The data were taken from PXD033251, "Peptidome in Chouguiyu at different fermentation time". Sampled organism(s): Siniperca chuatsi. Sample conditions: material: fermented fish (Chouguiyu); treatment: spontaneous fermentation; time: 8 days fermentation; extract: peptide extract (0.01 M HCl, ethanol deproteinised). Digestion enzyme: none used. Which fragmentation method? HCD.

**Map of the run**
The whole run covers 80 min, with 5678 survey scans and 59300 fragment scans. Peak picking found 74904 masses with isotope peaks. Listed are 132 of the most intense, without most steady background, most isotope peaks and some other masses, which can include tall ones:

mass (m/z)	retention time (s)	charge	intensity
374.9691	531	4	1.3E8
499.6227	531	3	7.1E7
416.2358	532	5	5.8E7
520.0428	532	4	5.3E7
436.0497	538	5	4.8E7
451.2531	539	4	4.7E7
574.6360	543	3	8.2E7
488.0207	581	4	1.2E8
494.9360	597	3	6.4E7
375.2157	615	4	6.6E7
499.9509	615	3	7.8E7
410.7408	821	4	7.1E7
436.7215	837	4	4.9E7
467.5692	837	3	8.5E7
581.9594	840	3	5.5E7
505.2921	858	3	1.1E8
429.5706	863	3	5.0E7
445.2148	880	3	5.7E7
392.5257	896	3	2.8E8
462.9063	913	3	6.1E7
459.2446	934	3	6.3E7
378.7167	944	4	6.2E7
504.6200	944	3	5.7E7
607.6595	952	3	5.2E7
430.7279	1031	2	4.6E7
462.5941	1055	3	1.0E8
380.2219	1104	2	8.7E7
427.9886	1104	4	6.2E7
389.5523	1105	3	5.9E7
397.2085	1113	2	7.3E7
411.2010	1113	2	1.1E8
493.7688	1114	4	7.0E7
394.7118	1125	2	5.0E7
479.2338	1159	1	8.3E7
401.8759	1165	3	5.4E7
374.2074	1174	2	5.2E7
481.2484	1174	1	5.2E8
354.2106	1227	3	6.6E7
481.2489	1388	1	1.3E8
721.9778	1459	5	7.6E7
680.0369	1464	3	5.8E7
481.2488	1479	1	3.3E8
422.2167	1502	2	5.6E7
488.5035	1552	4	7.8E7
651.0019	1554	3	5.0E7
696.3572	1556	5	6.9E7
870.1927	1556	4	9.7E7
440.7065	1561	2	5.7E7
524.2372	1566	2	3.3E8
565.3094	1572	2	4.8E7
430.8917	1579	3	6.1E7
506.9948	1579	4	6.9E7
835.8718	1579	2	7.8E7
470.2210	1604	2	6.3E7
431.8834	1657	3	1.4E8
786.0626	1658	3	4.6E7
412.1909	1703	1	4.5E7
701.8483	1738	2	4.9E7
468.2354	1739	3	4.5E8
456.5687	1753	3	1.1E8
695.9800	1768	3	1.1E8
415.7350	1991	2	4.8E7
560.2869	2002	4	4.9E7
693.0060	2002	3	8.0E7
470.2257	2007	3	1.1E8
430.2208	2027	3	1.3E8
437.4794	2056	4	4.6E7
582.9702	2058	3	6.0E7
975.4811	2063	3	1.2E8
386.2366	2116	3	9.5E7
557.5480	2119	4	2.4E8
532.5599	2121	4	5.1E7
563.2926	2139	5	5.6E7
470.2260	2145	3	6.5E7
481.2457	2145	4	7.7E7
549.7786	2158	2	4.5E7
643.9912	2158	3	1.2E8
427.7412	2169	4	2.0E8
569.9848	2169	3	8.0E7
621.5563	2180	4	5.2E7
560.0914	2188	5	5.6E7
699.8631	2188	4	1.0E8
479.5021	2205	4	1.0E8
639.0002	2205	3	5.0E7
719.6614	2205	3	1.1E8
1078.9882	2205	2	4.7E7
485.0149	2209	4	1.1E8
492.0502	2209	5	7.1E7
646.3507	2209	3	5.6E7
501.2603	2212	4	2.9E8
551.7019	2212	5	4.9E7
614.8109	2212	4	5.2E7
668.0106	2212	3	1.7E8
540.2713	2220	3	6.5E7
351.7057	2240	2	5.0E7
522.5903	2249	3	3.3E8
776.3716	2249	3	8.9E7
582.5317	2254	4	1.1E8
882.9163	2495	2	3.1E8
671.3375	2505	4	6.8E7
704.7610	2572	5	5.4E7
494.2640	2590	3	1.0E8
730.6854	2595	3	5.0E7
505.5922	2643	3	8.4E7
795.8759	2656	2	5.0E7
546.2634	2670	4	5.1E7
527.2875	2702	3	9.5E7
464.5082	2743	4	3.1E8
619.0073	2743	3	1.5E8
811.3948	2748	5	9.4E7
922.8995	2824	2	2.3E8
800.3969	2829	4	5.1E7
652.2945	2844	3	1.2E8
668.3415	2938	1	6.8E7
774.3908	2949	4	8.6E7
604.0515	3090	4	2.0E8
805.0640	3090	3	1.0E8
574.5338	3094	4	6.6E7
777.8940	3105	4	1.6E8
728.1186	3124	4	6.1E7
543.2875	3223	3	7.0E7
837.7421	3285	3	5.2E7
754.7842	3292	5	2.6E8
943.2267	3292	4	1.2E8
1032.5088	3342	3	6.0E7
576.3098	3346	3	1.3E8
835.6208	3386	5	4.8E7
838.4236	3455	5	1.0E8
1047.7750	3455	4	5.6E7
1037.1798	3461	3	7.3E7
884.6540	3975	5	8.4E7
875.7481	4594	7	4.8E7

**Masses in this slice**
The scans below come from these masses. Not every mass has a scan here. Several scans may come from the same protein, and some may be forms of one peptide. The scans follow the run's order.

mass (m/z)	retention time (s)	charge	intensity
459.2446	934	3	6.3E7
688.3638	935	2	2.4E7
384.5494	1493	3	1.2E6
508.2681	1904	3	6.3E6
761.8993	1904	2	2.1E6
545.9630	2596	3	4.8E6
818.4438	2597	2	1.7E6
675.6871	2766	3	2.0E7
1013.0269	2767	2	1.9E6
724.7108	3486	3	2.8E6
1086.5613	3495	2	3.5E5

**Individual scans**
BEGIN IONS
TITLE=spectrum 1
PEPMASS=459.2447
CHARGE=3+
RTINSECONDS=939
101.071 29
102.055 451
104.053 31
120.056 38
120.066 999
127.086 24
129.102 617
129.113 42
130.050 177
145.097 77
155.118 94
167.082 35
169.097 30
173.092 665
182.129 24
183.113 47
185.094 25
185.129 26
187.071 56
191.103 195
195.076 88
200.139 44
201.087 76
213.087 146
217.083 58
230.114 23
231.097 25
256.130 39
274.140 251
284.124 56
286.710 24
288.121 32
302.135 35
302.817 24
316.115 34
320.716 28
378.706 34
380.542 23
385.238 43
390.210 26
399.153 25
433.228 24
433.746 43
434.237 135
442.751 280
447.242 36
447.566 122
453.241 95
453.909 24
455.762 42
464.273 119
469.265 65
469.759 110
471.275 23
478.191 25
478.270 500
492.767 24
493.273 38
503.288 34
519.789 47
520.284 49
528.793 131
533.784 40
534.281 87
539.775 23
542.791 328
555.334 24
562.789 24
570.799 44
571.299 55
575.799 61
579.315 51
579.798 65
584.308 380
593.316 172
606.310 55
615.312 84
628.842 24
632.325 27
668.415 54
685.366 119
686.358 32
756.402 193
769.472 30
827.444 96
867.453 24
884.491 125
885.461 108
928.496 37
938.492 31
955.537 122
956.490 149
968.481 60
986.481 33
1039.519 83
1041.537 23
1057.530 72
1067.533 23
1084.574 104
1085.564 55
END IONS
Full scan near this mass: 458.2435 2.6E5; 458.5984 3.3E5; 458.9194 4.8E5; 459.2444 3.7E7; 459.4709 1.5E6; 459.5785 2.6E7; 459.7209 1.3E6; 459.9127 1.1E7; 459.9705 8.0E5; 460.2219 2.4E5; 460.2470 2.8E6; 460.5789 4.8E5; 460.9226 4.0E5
Peptide candidates:
1. KAGARALTDAETAT | 99%
From: Parvalbumin (D2KQG1, Siniperca chuatsi)
Annotation: {"120.066": "y1", "191.103": "y2", "200.139": "b2", "555.334": "b6", "668.415": "b7", "769.472": "b8", "385.238": "b8(2+)", "884.491": "b9", "442.751": "b9(2+)", "955.537": "b10", "478.270": "b10(2+)", "1084.574": "b11", "542.791": "b11(2+)", "593.316": "b12(2+)", "102.055": "y1-18", "173.092": "y2-18", "274.140": "y3-18", "615.312": "y13-18(2+)", "182.129": "b2-18", "183.113": "b2-17", "433.746": "b9-18(2+)", "434.237": "b9-17(2+)", "469.265": "b10-18(2+)", "469.759": "b10-17(2+)", "533.784": "b11-18(2+)", "534.281": "b11-17(2+)", "584.308": "b12-18(2+)", "453.241": "precursor-18(3+)", "185.129": "int(AL)", "187.071": "int(DA)", "201.087": "int(AE)", "213.087": "int(ET-18)", "217.083": "int(TD)", "231.097": "int(ET)", "284.124": "int(AET-18)", "288.121": "int(TDA)", "302.135": "int(AET)", "316.115": "int(DAE)", "129.113": "immonium R"}

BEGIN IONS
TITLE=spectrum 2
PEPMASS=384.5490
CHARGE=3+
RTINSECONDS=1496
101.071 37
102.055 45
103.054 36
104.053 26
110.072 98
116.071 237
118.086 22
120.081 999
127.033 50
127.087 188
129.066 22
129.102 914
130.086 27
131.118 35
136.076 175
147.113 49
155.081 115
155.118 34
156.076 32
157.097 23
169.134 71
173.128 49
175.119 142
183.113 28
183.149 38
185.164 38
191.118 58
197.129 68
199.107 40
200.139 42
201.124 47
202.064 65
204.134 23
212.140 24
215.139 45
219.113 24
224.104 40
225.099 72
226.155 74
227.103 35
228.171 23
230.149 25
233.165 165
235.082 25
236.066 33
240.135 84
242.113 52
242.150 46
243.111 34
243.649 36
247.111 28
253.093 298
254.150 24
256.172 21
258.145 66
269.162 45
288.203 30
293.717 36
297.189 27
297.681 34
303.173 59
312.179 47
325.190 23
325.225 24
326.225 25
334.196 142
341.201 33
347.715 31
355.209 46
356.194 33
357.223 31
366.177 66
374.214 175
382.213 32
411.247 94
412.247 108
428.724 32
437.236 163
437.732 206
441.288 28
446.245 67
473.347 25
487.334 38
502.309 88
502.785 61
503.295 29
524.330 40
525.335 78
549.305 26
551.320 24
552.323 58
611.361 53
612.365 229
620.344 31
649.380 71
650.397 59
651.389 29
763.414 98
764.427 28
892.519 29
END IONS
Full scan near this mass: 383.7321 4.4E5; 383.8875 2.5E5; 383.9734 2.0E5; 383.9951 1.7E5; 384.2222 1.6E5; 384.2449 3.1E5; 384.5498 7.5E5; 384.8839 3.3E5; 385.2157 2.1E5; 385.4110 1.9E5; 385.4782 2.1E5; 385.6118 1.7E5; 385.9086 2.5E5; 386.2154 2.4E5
Peptide candidates:
1. FLQNFKAGAR | 99%
From: Parvalbumin (D2KQG1, Siniperca chuatsi)
Annotation: {"175.119": "y1", "303.173": "y3", "374.214": "y4", "502.309": "y5", "649.380": "y6", "325.190": "y6(2+)", "763.414": "y7", "382.213": "y7(2+)", "446.245": "y8(2+)", "502.785": "y9(2+)", "437.732": "y8-17(2+)", "233.165": "a2", "356.194": "int(LQN)", "101.071": "immonium Q", "120.081": "immonium F"}

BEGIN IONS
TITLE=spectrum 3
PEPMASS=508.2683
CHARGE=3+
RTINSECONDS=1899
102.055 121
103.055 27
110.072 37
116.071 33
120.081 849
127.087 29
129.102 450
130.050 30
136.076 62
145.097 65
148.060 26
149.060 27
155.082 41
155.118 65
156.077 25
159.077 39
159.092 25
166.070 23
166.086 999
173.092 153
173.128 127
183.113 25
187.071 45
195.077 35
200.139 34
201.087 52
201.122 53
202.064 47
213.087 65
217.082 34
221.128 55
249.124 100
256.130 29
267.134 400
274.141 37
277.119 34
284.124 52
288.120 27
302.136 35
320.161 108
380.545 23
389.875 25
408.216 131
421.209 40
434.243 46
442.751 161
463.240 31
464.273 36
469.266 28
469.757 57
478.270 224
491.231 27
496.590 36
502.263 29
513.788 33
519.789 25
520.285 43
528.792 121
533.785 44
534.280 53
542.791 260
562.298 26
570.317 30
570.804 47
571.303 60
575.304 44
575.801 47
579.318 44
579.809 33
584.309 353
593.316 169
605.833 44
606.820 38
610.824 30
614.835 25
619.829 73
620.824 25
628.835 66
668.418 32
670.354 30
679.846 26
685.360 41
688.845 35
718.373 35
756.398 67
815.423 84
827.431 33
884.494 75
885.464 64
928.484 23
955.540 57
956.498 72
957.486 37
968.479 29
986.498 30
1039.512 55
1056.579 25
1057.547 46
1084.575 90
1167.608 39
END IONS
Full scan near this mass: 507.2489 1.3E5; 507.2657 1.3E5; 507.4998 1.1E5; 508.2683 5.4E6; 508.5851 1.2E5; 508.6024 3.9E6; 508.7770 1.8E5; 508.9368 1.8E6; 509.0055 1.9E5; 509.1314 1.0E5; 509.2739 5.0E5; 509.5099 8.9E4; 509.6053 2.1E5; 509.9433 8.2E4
Against scan 1, this peptide measures about 147.07 Da heavier. Shared peaks include scan 1's b7, b9, b9(2+), b10, b10(2+), b11, b11(2+) and b12(2+). Shifted by that mass: scan 1's y1 to 267.134 (y2 here).
Peptide candidates:
1. KAGARALTDAETATF | 99%
From: Parvalbumin (D2KQG1, Siniperca chuatsi)
Annotation: {"166.086": "y1", "267.134": "y2", "200.139": "b2", "668.418": "b7", "884.494": "b9", "442.751": "b9(2+)", "955.540": "b10", "478.270": "b10(2+)", "1084.575": "b11", "542.791": "b11(2+)", "593.316": "b12(2+)", "628.835": "b13(2+)", "249.124": "y2-18", "320.161": "y3-18", "421.209": "y4-18", "688.845": "y14-18(2+)", "183.113": "b2-17", "120.081": "b3-18(2+)", "469.266": "b10-18(2+)", "469.757": "b10-17(2+)", "533.785": "b11-18(2+)", "534.280": "b11-17(2+)", "1167.608": "b12-18", "584.309": "b12-18(2+)", "619.829": "b13-18(2+)", "670.354": "b14-18(2+)", "1056.579": "a11", "502.263": "precursor-18(3+)", "145.097": "int(TA-28)", "155.082": "int(TA-18)", "159.077": "int(DA-28)", "173.092": "int(TA)", "187.071": "int(DA)", "201.087": "int(AE)", "217.082": "int(TD)", "256.130": "int(TAT-18)", "274.141": "int(TAT)", "284.124": "int(AET-18)", "288.120": "int(TDA)", "302.136": "int(AET)", "102.055": "immonium E"}

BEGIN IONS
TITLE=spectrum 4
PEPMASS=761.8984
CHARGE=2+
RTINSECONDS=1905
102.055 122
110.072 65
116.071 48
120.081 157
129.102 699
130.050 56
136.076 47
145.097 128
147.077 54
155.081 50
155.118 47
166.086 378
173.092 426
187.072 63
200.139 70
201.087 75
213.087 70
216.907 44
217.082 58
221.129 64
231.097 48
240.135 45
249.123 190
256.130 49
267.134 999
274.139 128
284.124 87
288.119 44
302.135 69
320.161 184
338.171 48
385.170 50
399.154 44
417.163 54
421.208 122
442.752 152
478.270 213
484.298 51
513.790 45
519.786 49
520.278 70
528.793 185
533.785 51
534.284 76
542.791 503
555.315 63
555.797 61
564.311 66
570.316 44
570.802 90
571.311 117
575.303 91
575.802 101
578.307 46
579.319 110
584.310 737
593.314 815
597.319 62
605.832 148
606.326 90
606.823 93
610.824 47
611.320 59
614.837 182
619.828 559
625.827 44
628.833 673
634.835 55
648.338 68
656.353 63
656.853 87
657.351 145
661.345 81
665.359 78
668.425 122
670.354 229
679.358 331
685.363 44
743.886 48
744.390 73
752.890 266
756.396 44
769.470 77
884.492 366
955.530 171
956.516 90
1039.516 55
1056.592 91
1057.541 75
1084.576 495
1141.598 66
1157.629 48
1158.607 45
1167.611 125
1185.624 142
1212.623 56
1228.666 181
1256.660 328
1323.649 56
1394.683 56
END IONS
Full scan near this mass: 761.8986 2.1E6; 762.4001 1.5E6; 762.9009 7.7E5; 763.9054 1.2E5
The same neutral mass as scan 3, in a different charge state and at about the same time. Recurring here: scan 3's b10, b10(2+), b11, b11(2+), b12(2+), b13(2+), y1 and y2.
Peptide candidates:
1. KAGARALTDAETATF | 99%
From: Parvalbumin (D2KQG1, Siniperca chuatsi)
Annotation: {"166.086": "y1", "267.134": "y2", "338.171": "y3", "1323.649": "y13", "1394.683": "y14", "200.139": "b2", "484.298": "b5", "668.425": "b7", "769.470": "b8", "884.492": "b9", "442.752": "b9(2+)", "955.530": "b10", "478.270": "b10(2+)", "1084.576": "b11", "542.791": "b11(2+)", "1185.624": "b12", "593.314": "b12(2+)", "1256.660": "b13", "628.833": "b13(2+)", "679.358": "b14(2+)", "249.123": "y2-18", "320.161": "y3-18", "421.208": "y4-18", "240.135": "b3-17", "533.785": "b11-18(2+)", "1167.611": "b12-18", "584.310": "b12-18(2+)", "619.828": "b13-18(2+)", "670.354": "b14-18(2+)", "1157.629": "a12", "1228.666": "a13", "752.890": "precursor-18(2+)", "145.097": "int(TA-28)", "155.081": "int(TA-18)", "173.092": "int(TA)", "187.072": "int(DA)", "201.087": "int(AE)", "213.087": "int(ET-18)", "217.082": "int(TD)", "231.097": "int(ET)", "256.130": "int(TAT-18)", "274.139": "int(TAT)", "284.124": "int(AET-18)", "288.119": "int(TDA)", "302.135": "int(AET)", "417.163": "int(TDAE)", "102.055": "immonium E", "120.081": "immonium F"}

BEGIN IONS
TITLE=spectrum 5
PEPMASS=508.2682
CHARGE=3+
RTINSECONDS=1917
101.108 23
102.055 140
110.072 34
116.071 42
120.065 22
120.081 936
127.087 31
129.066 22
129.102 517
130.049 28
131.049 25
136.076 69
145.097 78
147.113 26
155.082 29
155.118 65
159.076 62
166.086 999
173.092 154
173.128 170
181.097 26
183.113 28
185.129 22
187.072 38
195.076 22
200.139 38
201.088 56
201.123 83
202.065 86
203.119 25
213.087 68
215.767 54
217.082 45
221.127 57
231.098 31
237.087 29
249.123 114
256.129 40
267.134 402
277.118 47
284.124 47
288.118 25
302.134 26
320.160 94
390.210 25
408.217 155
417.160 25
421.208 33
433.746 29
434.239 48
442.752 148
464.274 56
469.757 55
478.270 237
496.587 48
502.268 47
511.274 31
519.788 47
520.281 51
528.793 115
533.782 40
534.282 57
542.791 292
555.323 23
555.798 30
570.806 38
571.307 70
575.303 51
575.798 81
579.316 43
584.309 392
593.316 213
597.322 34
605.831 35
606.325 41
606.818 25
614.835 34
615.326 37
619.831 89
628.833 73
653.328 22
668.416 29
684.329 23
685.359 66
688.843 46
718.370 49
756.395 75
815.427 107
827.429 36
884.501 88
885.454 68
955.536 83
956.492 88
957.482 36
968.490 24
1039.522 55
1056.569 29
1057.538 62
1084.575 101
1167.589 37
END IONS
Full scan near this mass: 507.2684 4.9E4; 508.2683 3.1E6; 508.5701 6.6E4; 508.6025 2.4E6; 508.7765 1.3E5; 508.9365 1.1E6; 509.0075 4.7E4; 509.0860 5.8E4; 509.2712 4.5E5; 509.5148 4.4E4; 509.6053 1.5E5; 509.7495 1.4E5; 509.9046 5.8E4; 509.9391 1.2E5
The same precursor as scan 3 and at about the same time. The peaks in common include scan 3's b10, b10(2+), b11, b11(2+), b12(2+), b13(2+), y1 and y2.
Peptide candidates:
1. KAGARALTDAETATF | 99%
From: Parvalbumin (D2KQG1, Siniperca chuatsi)
Annotation: {"166.086": "y1", "267.134": "y2", "200.139": "b2", "668.416": "b7", "884.501": "b9", "442.752": "b9(2+)", "955.536": "b10", "478.270": "b10(2+)", "1084.575": "b11", "542.791": "b11(2+)", "593.316": "b12(2+)", "628.833": "b13(2+)", "249.123": "y2-18", "320.160": "y3-18", "421.208": "y4-18", "653.328": "y13-18(2+)", "688.843": "y14-18(2+)", "183.113": "b2-17", "120.081": "b3-18(2+)", "433.746": "b9-18(2+)", "434.239": "b9-17(2+)", "469.757": "b10-17(2+)", "533.782": "b11-18(2+)", "534.282": "b11-17(2+)", "584.309": "b12-18(2+)", "619.831": "b13-18(2+)", "101.108": "a1", "502.268": "precursor-18(3+)", "129.066": "int(AG)", "145.097": "int(TA-28)", "155.082": "int(TA-18)", "159.076": "int(DA-28)", "173.092": "int(TA)", "185.129": "int(AL)", "187.072": "int(DA)", "201.088": "int(AE)", "213.087": "int(ET-18)", "217.082": "int(TD)", "231.098": "int(ET)", "284.124": "int(AET-18)", "288.118": "int(TDA)", "302.134": "int(AET)", "417.160": "int(TDAE)", "102.055": "immonium E"}

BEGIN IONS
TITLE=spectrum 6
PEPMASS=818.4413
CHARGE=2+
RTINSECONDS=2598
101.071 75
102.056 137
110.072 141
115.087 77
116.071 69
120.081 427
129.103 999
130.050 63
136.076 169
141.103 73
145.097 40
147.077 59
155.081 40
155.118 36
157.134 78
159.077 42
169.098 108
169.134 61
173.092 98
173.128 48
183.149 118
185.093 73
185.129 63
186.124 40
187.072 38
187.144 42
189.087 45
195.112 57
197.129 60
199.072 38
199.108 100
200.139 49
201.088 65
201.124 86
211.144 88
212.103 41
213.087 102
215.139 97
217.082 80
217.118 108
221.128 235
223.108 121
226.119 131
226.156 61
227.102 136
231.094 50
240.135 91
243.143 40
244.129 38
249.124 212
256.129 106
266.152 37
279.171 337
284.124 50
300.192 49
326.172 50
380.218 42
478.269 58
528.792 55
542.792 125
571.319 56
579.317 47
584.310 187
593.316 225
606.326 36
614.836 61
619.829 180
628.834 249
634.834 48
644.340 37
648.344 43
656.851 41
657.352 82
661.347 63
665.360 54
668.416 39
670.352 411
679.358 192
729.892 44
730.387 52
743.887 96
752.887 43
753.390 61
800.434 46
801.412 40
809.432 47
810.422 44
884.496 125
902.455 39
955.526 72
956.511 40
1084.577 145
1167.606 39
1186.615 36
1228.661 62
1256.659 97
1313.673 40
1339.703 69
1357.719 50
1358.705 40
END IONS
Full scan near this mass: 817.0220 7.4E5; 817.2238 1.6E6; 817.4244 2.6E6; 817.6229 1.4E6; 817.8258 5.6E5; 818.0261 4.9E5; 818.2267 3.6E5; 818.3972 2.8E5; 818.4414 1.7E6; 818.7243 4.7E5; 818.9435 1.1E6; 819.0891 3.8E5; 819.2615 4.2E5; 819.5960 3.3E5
Relative to scan 3, this peptide measures about 113.08 Da heavier. Recurring here: that scan's b7, b9, b10, b10(2+), b11, b11(2+), b12(2+) and b13(2+). Moved by the same mass: scan 3's y1 to 279.171 (y2 here), y2 to 380.218 (y3 here).
Peptide candidates:
1. KAGARALTDAETATFL | 99%
From: Parvalbumin (D2KQG1, Siniperca chuatsi)
Annotation: {"279.171": "y2", "380.218": "y3", "200.139": "b2", "668.416": "b7", "884.496": "b9", "955.526": "b10", "478.269": "b10(2+)", "1084.577": "b11", "542.792": "b11(2+)", "593.316": "b12(2+)", "1256.659": "b13", "628.834": "b13(2+)", "1357.719": "b14", "679.358": "b14(2+)", "752.887": "b15(2+)", "240.135": "b3-17", "1167.606": "b12-18", "584.310": "b12-18(2+)", "619.829": "b13-18(2+)", "1339.703": "b14-18", "670.352": "b14-18(2+)", "743.887": "b15-18(2+)", "1228.661": "a13", "809.432": "precursor-18(2+)", "102.056": "immonium E", "120.081": "immonium F", "753.390": "b15(2+) iso1"}

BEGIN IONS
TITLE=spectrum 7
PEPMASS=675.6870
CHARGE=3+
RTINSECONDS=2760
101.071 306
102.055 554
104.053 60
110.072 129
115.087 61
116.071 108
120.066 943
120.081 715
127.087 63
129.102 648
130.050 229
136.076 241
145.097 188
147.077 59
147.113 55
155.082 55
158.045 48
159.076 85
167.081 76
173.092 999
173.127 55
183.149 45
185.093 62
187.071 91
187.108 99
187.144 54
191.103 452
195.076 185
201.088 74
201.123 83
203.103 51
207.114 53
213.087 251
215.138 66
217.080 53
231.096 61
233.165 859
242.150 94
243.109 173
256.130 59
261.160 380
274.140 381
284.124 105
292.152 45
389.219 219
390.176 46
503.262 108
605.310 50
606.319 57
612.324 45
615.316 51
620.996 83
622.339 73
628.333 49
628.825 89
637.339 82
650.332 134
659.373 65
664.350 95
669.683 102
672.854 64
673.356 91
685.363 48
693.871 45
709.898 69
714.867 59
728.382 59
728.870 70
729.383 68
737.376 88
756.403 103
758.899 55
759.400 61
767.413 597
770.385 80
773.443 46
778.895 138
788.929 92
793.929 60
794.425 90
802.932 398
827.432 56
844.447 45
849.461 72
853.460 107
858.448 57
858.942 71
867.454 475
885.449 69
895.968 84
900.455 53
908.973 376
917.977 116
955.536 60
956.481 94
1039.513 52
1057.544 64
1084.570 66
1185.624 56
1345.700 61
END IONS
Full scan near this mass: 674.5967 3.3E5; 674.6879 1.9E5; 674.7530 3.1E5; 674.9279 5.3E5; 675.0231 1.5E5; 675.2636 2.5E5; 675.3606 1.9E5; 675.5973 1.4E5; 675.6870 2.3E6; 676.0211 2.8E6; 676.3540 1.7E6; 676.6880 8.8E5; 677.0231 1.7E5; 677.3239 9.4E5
Compared with scan 1, this peptide measures about 649.33 Da heavier. Recurring here: scan 1's y1 and y2. Moved by the same mass, divided by the ion's charge: scan 1's b2 to 849.461 (b7 here), b8(2+) to 709.898 (b13(2+) here), b9(2+) to 767.413 (b14(2+) here), b10(2+) to 802.932 (b15(2+) here), b11(2+) to 867.454 (b16(2+) here).
Peptide candidates:
1. FLQNFKAGARALTDAETAT | 99%
From: Parvalbumin (D2KQG1, Siniperca chuatsi)
Annotation: {"120.066": "y1", "191.103": "y2", "292.152": "y3", "261.160": "b2", "389.219": "b3", "503.262": "b4", "650.332": "b5", "849.461": "b7", "659.373": "b12(2+)", "709.898": "b13(2+)", "767.413": "b14(2+)", "802.932": "b15(2+)", "867.454": "b16(2+)", "917.977": "b17(2+)", "102.055": "y1-18", "173.092": "y2-18", "274.140": "y3-18", "615.316": "y13-18(2+)", "758.899": "b14-17(2+)", "793.929": "b15-18(2+)", "794.425": "b15-17(2+)", "858.448": "b16-18(2+)", "858.942": "b16-17(2+)", "908.973": "b17-18(2+)", "233.165": "a2", "622.339": "a5", "669.683": "precursor-18(3+)", "159.076": "int(DA-28)", "187.071": "int(DA)", "187.144": "int(LT-28)", "201.088": "int(AE)", "203.103": "int(ET-28)", "213.087": "int(ET-18)", "215.138": "int(LT)", "217.080": "int(TD)", "231.096": "int(ET)", "242.150": "int(LQ)", "243.109": "int(QN)", "390.176": "int(QNF)", "101.071": "immonium Q", "120.081": "immonium F", "759.400": "b14-17(2+) iso1"}

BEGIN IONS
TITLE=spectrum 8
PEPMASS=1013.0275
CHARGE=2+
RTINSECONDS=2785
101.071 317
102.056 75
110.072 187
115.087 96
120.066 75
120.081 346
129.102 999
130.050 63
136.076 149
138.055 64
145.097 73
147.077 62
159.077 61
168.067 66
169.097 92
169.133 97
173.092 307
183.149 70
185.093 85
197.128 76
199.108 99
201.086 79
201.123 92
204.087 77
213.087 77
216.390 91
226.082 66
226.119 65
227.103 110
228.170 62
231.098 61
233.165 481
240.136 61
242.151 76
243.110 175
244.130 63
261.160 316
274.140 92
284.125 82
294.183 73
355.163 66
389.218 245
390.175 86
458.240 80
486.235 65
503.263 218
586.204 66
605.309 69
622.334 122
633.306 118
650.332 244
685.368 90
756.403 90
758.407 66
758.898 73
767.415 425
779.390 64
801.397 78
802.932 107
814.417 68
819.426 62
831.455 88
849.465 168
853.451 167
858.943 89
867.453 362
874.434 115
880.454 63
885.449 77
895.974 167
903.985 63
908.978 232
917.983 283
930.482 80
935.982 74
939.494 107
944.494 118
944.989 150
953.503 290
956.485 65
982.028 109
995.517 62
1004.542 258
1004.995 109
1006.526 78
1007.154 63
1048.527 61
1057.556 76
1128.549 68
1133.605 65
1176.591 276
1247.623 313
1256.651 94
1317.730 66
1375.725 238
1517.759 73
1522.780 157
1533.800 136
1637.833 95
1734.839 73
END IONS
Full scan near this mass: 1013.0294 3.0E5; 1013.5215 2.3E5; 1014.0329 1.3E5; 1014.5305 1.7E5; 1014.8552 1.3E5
The same neutral mass as scan 7, in a different charge state and at about the same time. The peaks in common include scan 7's b4, b5, b7, b14(2+), b15(2+), b16(2+), b17(2+) and y1.
Peptide candidates:
1. FLQNFKAGARALTDAETAT | 99%
From: Parvalbumin (D2KQG1, Siniperca chuatsi)
Annotation: {"120.066": "y1", "1048.527": "y10", "1176.591": "y12", "1247.623": "y13", "1375.725": "y14", "1522.780": "y15", "939.494": "y18(2+)", "261.160": "b2", "389.218": "b3", "503.263": "b4", "650.332": "b5", "849.465": "b7", "1133.605": "b10", "1317.730": "b12", "1533.800": "b14", "767.415": "b14(2+)", "802.932": "b15(2+)", "867.453": "b16(2+)", "917.983": "b17(2+)", "953.503": "b18(2+)", "102.056": "y1-18", "173.092": "y2-18", "274.140": "y3-18", "874.434": "y17-17(2+)", "930.482": "y18-18(2+)", "486.235": "b4-17", "633.306": "b5-17", "831.455": "b7-18", "758.407": "b14-18(2+)", "758.898": "b14-17(2+)", "858.943": "b16-17(2+)", "908.978": "b17-18(2+)", "944.494": "b18-18(2+)", "944.989": "b18-17(2+)", "233.165": "a2", "622.334": "a5", "201.086": "int(AE)", "213.087": "int(ET-18)", "231.098": "int(ET)", "242.151": "int(LQ)", "243.110": "int(QN)", "390.175": "int(QNF)", "101.071": "immonium Q", "120.081": "immonium F"}

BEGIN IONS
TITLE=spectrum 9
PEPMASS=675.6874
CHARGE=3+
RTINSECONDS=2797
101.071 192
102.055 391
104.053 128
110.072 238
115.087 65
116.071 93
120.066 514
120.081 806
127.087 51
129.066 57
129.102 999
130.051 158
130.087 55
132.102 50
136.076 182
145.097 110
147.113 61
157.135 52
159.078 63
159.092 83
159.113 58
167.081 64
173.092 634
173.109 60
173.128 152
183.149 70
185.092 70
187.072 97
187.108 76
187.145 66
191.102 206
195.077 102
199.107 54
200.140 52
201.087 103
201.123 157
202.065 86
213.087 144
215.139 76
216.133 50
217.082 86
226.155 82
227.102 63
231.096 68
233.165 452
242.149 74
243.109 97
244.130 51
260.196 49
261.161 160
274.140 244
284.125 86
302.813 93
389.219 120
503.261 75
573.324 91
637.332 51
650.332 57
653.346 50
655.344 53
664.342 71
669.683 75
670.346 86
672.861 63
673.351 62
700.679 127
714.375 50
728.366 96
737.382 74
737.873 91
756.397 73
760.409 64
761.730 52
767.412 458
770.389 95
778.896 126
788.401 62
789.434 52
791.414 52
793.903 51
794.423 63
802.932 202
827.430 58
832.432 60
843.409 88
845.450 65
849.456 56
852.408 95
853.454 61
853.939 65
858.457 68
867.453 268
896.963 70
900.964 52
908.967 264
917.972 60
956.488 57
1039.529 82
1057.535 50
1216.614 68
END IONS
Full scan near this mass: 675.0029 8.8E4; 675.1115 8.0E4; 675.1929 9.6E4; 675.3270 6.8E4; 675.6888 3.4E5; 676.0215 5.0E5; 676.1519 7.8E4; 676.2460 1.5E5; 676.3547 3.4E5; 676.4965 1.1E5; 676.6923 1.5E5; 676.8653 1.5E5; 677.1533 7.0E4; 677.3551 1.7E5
The same neutral mass as scan 8, at another charge and at about the same time. The peaks in common include that scan's b4, b5, b7, b14(2+), b15(2+), b16(2+), b17(2+) and y1.
Peptide candidates:
1. FLQNFKAGARALTDAETAT | 99%
From: Parvalbumin (D2KQG1, Siniperca chuatsi)
Annotation: {"120.066": "y1", "191.102": "y2", "261.161": "b2", "389.219": "b3", "503.261": "b4", "650.332": "b5", "849.456": "b7", "767.412": "b14(2+)", "802.932": "b15(2+)", "867.453": "b16(2+)", "917.972": "b17(2+)", "102.055": "y1-18", "173.092": "y2-18", "274.140": "y3-18", "760.409": "b6-18", "832.432": "b7-17", "794.423": "b15-17(2+)", "858.457": "b16-18(2+)", "908.967": "b17-18(2+)", "233.165": "a2", "669.683": "precursor-18(3+)", "129.066": "int(AG)", "159.078": "int(DA-28)", "187.072": "int(DA)", "187.145": "int(LT-28)", "200.140": "int(KA)", "201.087": "int(AE)", "213.087": "int(ET-18)", "215.139": "int(LT)", "217.082": "int(TD)", "231.096": "int(ET)", "242.149": "int(LQ)", "243.109": "int(QN)", "101.071": "immonium Q", "120.081": "immonium F"}

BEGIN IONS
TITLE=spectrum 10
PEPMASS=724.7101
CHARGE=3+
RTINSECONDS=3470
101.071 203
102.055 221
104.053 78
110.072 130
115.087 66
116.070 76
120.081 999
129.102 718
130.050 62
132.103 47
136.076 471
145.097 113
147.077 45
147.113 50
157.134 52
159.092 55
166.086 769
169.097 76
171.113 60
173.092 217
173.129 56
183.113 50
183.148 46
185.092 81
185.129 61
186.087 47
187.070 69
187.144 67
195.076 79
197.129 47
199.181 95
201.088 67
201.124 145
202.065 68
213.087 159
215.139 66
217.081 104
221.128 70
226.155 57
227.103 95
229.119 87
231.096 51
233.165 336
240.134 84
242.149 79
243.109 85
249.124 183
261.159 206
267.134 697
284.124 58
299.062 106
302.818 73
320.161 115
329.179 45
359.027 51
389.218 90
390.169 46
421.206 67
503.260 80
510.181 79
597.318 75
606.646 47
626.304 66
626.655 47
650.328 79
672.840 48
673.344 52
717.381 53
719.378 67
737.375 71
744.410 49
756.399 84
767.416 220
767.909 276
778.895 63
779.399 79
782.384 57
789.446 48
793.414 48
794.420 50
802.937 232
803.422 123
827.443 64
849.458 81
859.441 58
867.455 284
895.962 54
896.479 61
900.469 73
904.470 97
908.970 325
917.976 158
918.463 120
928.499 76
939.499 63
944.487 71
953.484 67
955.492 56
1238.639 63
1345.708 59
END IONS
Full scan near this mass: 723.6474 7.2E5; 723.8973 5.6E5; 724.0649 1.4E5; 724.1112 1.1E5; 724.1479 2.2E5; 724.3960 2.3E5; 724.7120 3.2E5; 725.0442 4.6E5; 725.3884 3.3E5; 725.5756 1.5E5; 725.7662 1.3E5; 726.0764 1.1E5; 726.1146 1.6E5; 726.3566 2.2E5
Compared with scan 8, this peptide measures about 147.07 Da heavier. Shared peaks include scan 8's b4, b5, b7, b14(2+), b15(2+), b16(2+), b17(2+) and b18(2+). Moved by the same mass: that scan's y1 to 267.134 (y2 here).
Peptide candidates:
1. FLQNFKAGARALTDAETATF | 99%
From: Parvalbumin (D2KQG1, Siniperca chuatsi)
Annotation: {"166.086": "y1", "267.134": "y2", "261.159": "b2", "389.218": "b3", "503.260": "b4", "650.328": "b5", "849.458": "b7", "767.416": "b14(2+)", "802.937": "b15(2+)", "867.455": "b16(2+)", "917.976": "b17(2+)", "953.484": "b18(2+)", "249.124": "y2-18", "320.161": "y3-18", "421.206": "y4-18", "794.420": "b15-17(2+)", "908.970": "b17-18(2+)", "944.487": "b18-18(2+)", "233.165": "a2", "145.097": "int(TA-28)", "157.134": "int(AL-28)", "173.092": "int(TA)", "185.129": "int(AL)", "187.070": "int(DA)", "187.144": "int(LT-28)", "197.129": "int(LT-18)", "201.088": "int(AE)", "213.087": "int(ET-18)", "215.139": "int(LT)", "217.081": "int(TD)", "231.096": "int(ET)", "242.149": "int(LQ)", "243.109": "int(QN)", "101.071": "immonium Q", "102.055": "immonium E", "120.081": "immonium F"}

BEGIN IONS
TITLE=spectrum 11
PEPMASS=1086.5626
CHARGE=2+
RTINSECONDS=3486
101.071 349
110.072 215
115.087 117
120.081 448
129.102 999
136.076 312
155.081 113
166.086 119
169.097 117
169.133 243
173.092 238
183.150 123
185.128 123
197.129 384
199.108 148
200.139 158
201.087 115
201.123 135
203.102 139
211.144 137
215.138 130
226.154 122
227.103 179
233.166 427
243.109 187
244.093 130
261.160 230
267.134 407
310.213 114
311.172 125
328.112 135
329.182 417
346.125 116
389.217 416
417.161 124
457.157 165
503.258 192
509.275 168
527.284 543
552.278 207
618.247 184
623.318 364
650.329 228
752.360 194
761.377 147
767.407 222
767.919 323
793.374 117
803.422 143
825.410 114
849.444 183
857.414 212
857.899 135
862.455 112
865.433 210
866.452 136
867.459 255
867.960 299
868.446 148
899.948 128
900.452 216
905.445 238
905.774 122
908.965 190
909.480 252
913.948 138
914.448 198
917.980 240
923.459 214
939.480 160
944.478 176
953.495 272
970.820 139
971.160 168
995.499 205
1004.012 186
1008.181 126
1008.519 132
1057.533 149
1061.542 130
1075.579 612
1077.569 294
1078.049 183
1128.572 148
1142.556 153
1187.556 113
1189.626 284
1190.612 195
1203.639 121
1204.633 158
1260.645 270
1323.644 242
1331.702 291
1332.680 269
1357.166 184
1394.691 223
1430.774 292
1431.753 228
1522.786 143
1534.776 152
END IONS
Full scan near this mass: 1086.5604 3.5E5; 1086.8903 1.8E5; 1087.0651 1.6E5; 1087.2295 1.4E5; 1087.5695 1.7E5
Same neutral mass as scan 10, at another charge and at about the same time. Shared peaks include scan 10's b4, b5, b14(2+), b16(2+), b17(2+), b18(2+), y1 and y2.
Peptide candidates:
1. FLQNFKAGARALTDAETATF | 99%
From: Parvalbumin (D2KQG1, Siniperca chuatsi)
Annotation: {"166.086": "y1", "267.134": "y2", "1323.644": "y13", "1394.691": "y14", "1522.786": "y15", "261.160": "b2", "389.217": "b3", "503.258": "b4", "650.329": "b5", "767.407": "b14(2+)", "867.459": "b16(2+)", "917.980": "b17(2+)", "953.495": "b18(2+)", "1004.012": "b19(2+)", "908.965": "b17-18(2+)", "944.478": "b18-18(2+)", "995.499": "b19-17(2+)", "233.166": "a2", "1077.569": "precursor-18(2+)", "1078.049": "precursor-17(2+)", "417.161": "int(TDAE)", "101.071": "immonium Q", "120.081": "immonium F", "867.960": "b16(2+) iso1"}

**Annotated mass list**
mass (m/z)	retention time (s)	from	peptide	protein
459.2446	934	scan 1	KAGARALTDAETAT	Parvalbumin (D2KQG1)
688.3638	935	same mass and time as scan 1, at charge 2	KAGARALTDAETAT	Parvalbumin (D2KQG1)
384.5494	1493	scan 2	FLQNFKAGAR	Parvalbumin (D2KQG1)
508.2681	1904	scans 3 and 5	KAGARALTDAETATF	Parvalbumin (D2KQG1)
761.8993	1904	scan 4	KAGARALTDAETATF	Parvalbumin (D2KQG1)
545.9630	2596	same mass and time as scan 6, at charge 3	KAGARALTDAETATFL	Parvalbumin (D2KQG1)
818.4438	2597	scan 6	KAGARALTDAETATFL	Parvalbumin (D2KQG1)
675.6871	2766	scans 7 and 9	FLQNFKAGARALTDAETAT	Parvalbumin (D2KQG1)
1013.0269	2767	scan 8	FLQNFKAGARALTDAETAT	Parvalbumin (D2KQG1)
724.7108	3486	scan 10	FLQNFKAGARALTDAETATF	Parvalbumin (D2KQG1)
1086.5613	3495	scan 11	FLQNFKAGARALTDAETATF	Parvalbumin (D2KQG1)

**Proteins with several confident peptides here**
- Scans 1, 2, 3, 4, 5, 6, 7, 8, 9, 10 and 11: 6 peptides of Parvalbumin (D2KQG1, Siniperca chuatsi). These scans cover residues 67-87 of its 109 residues.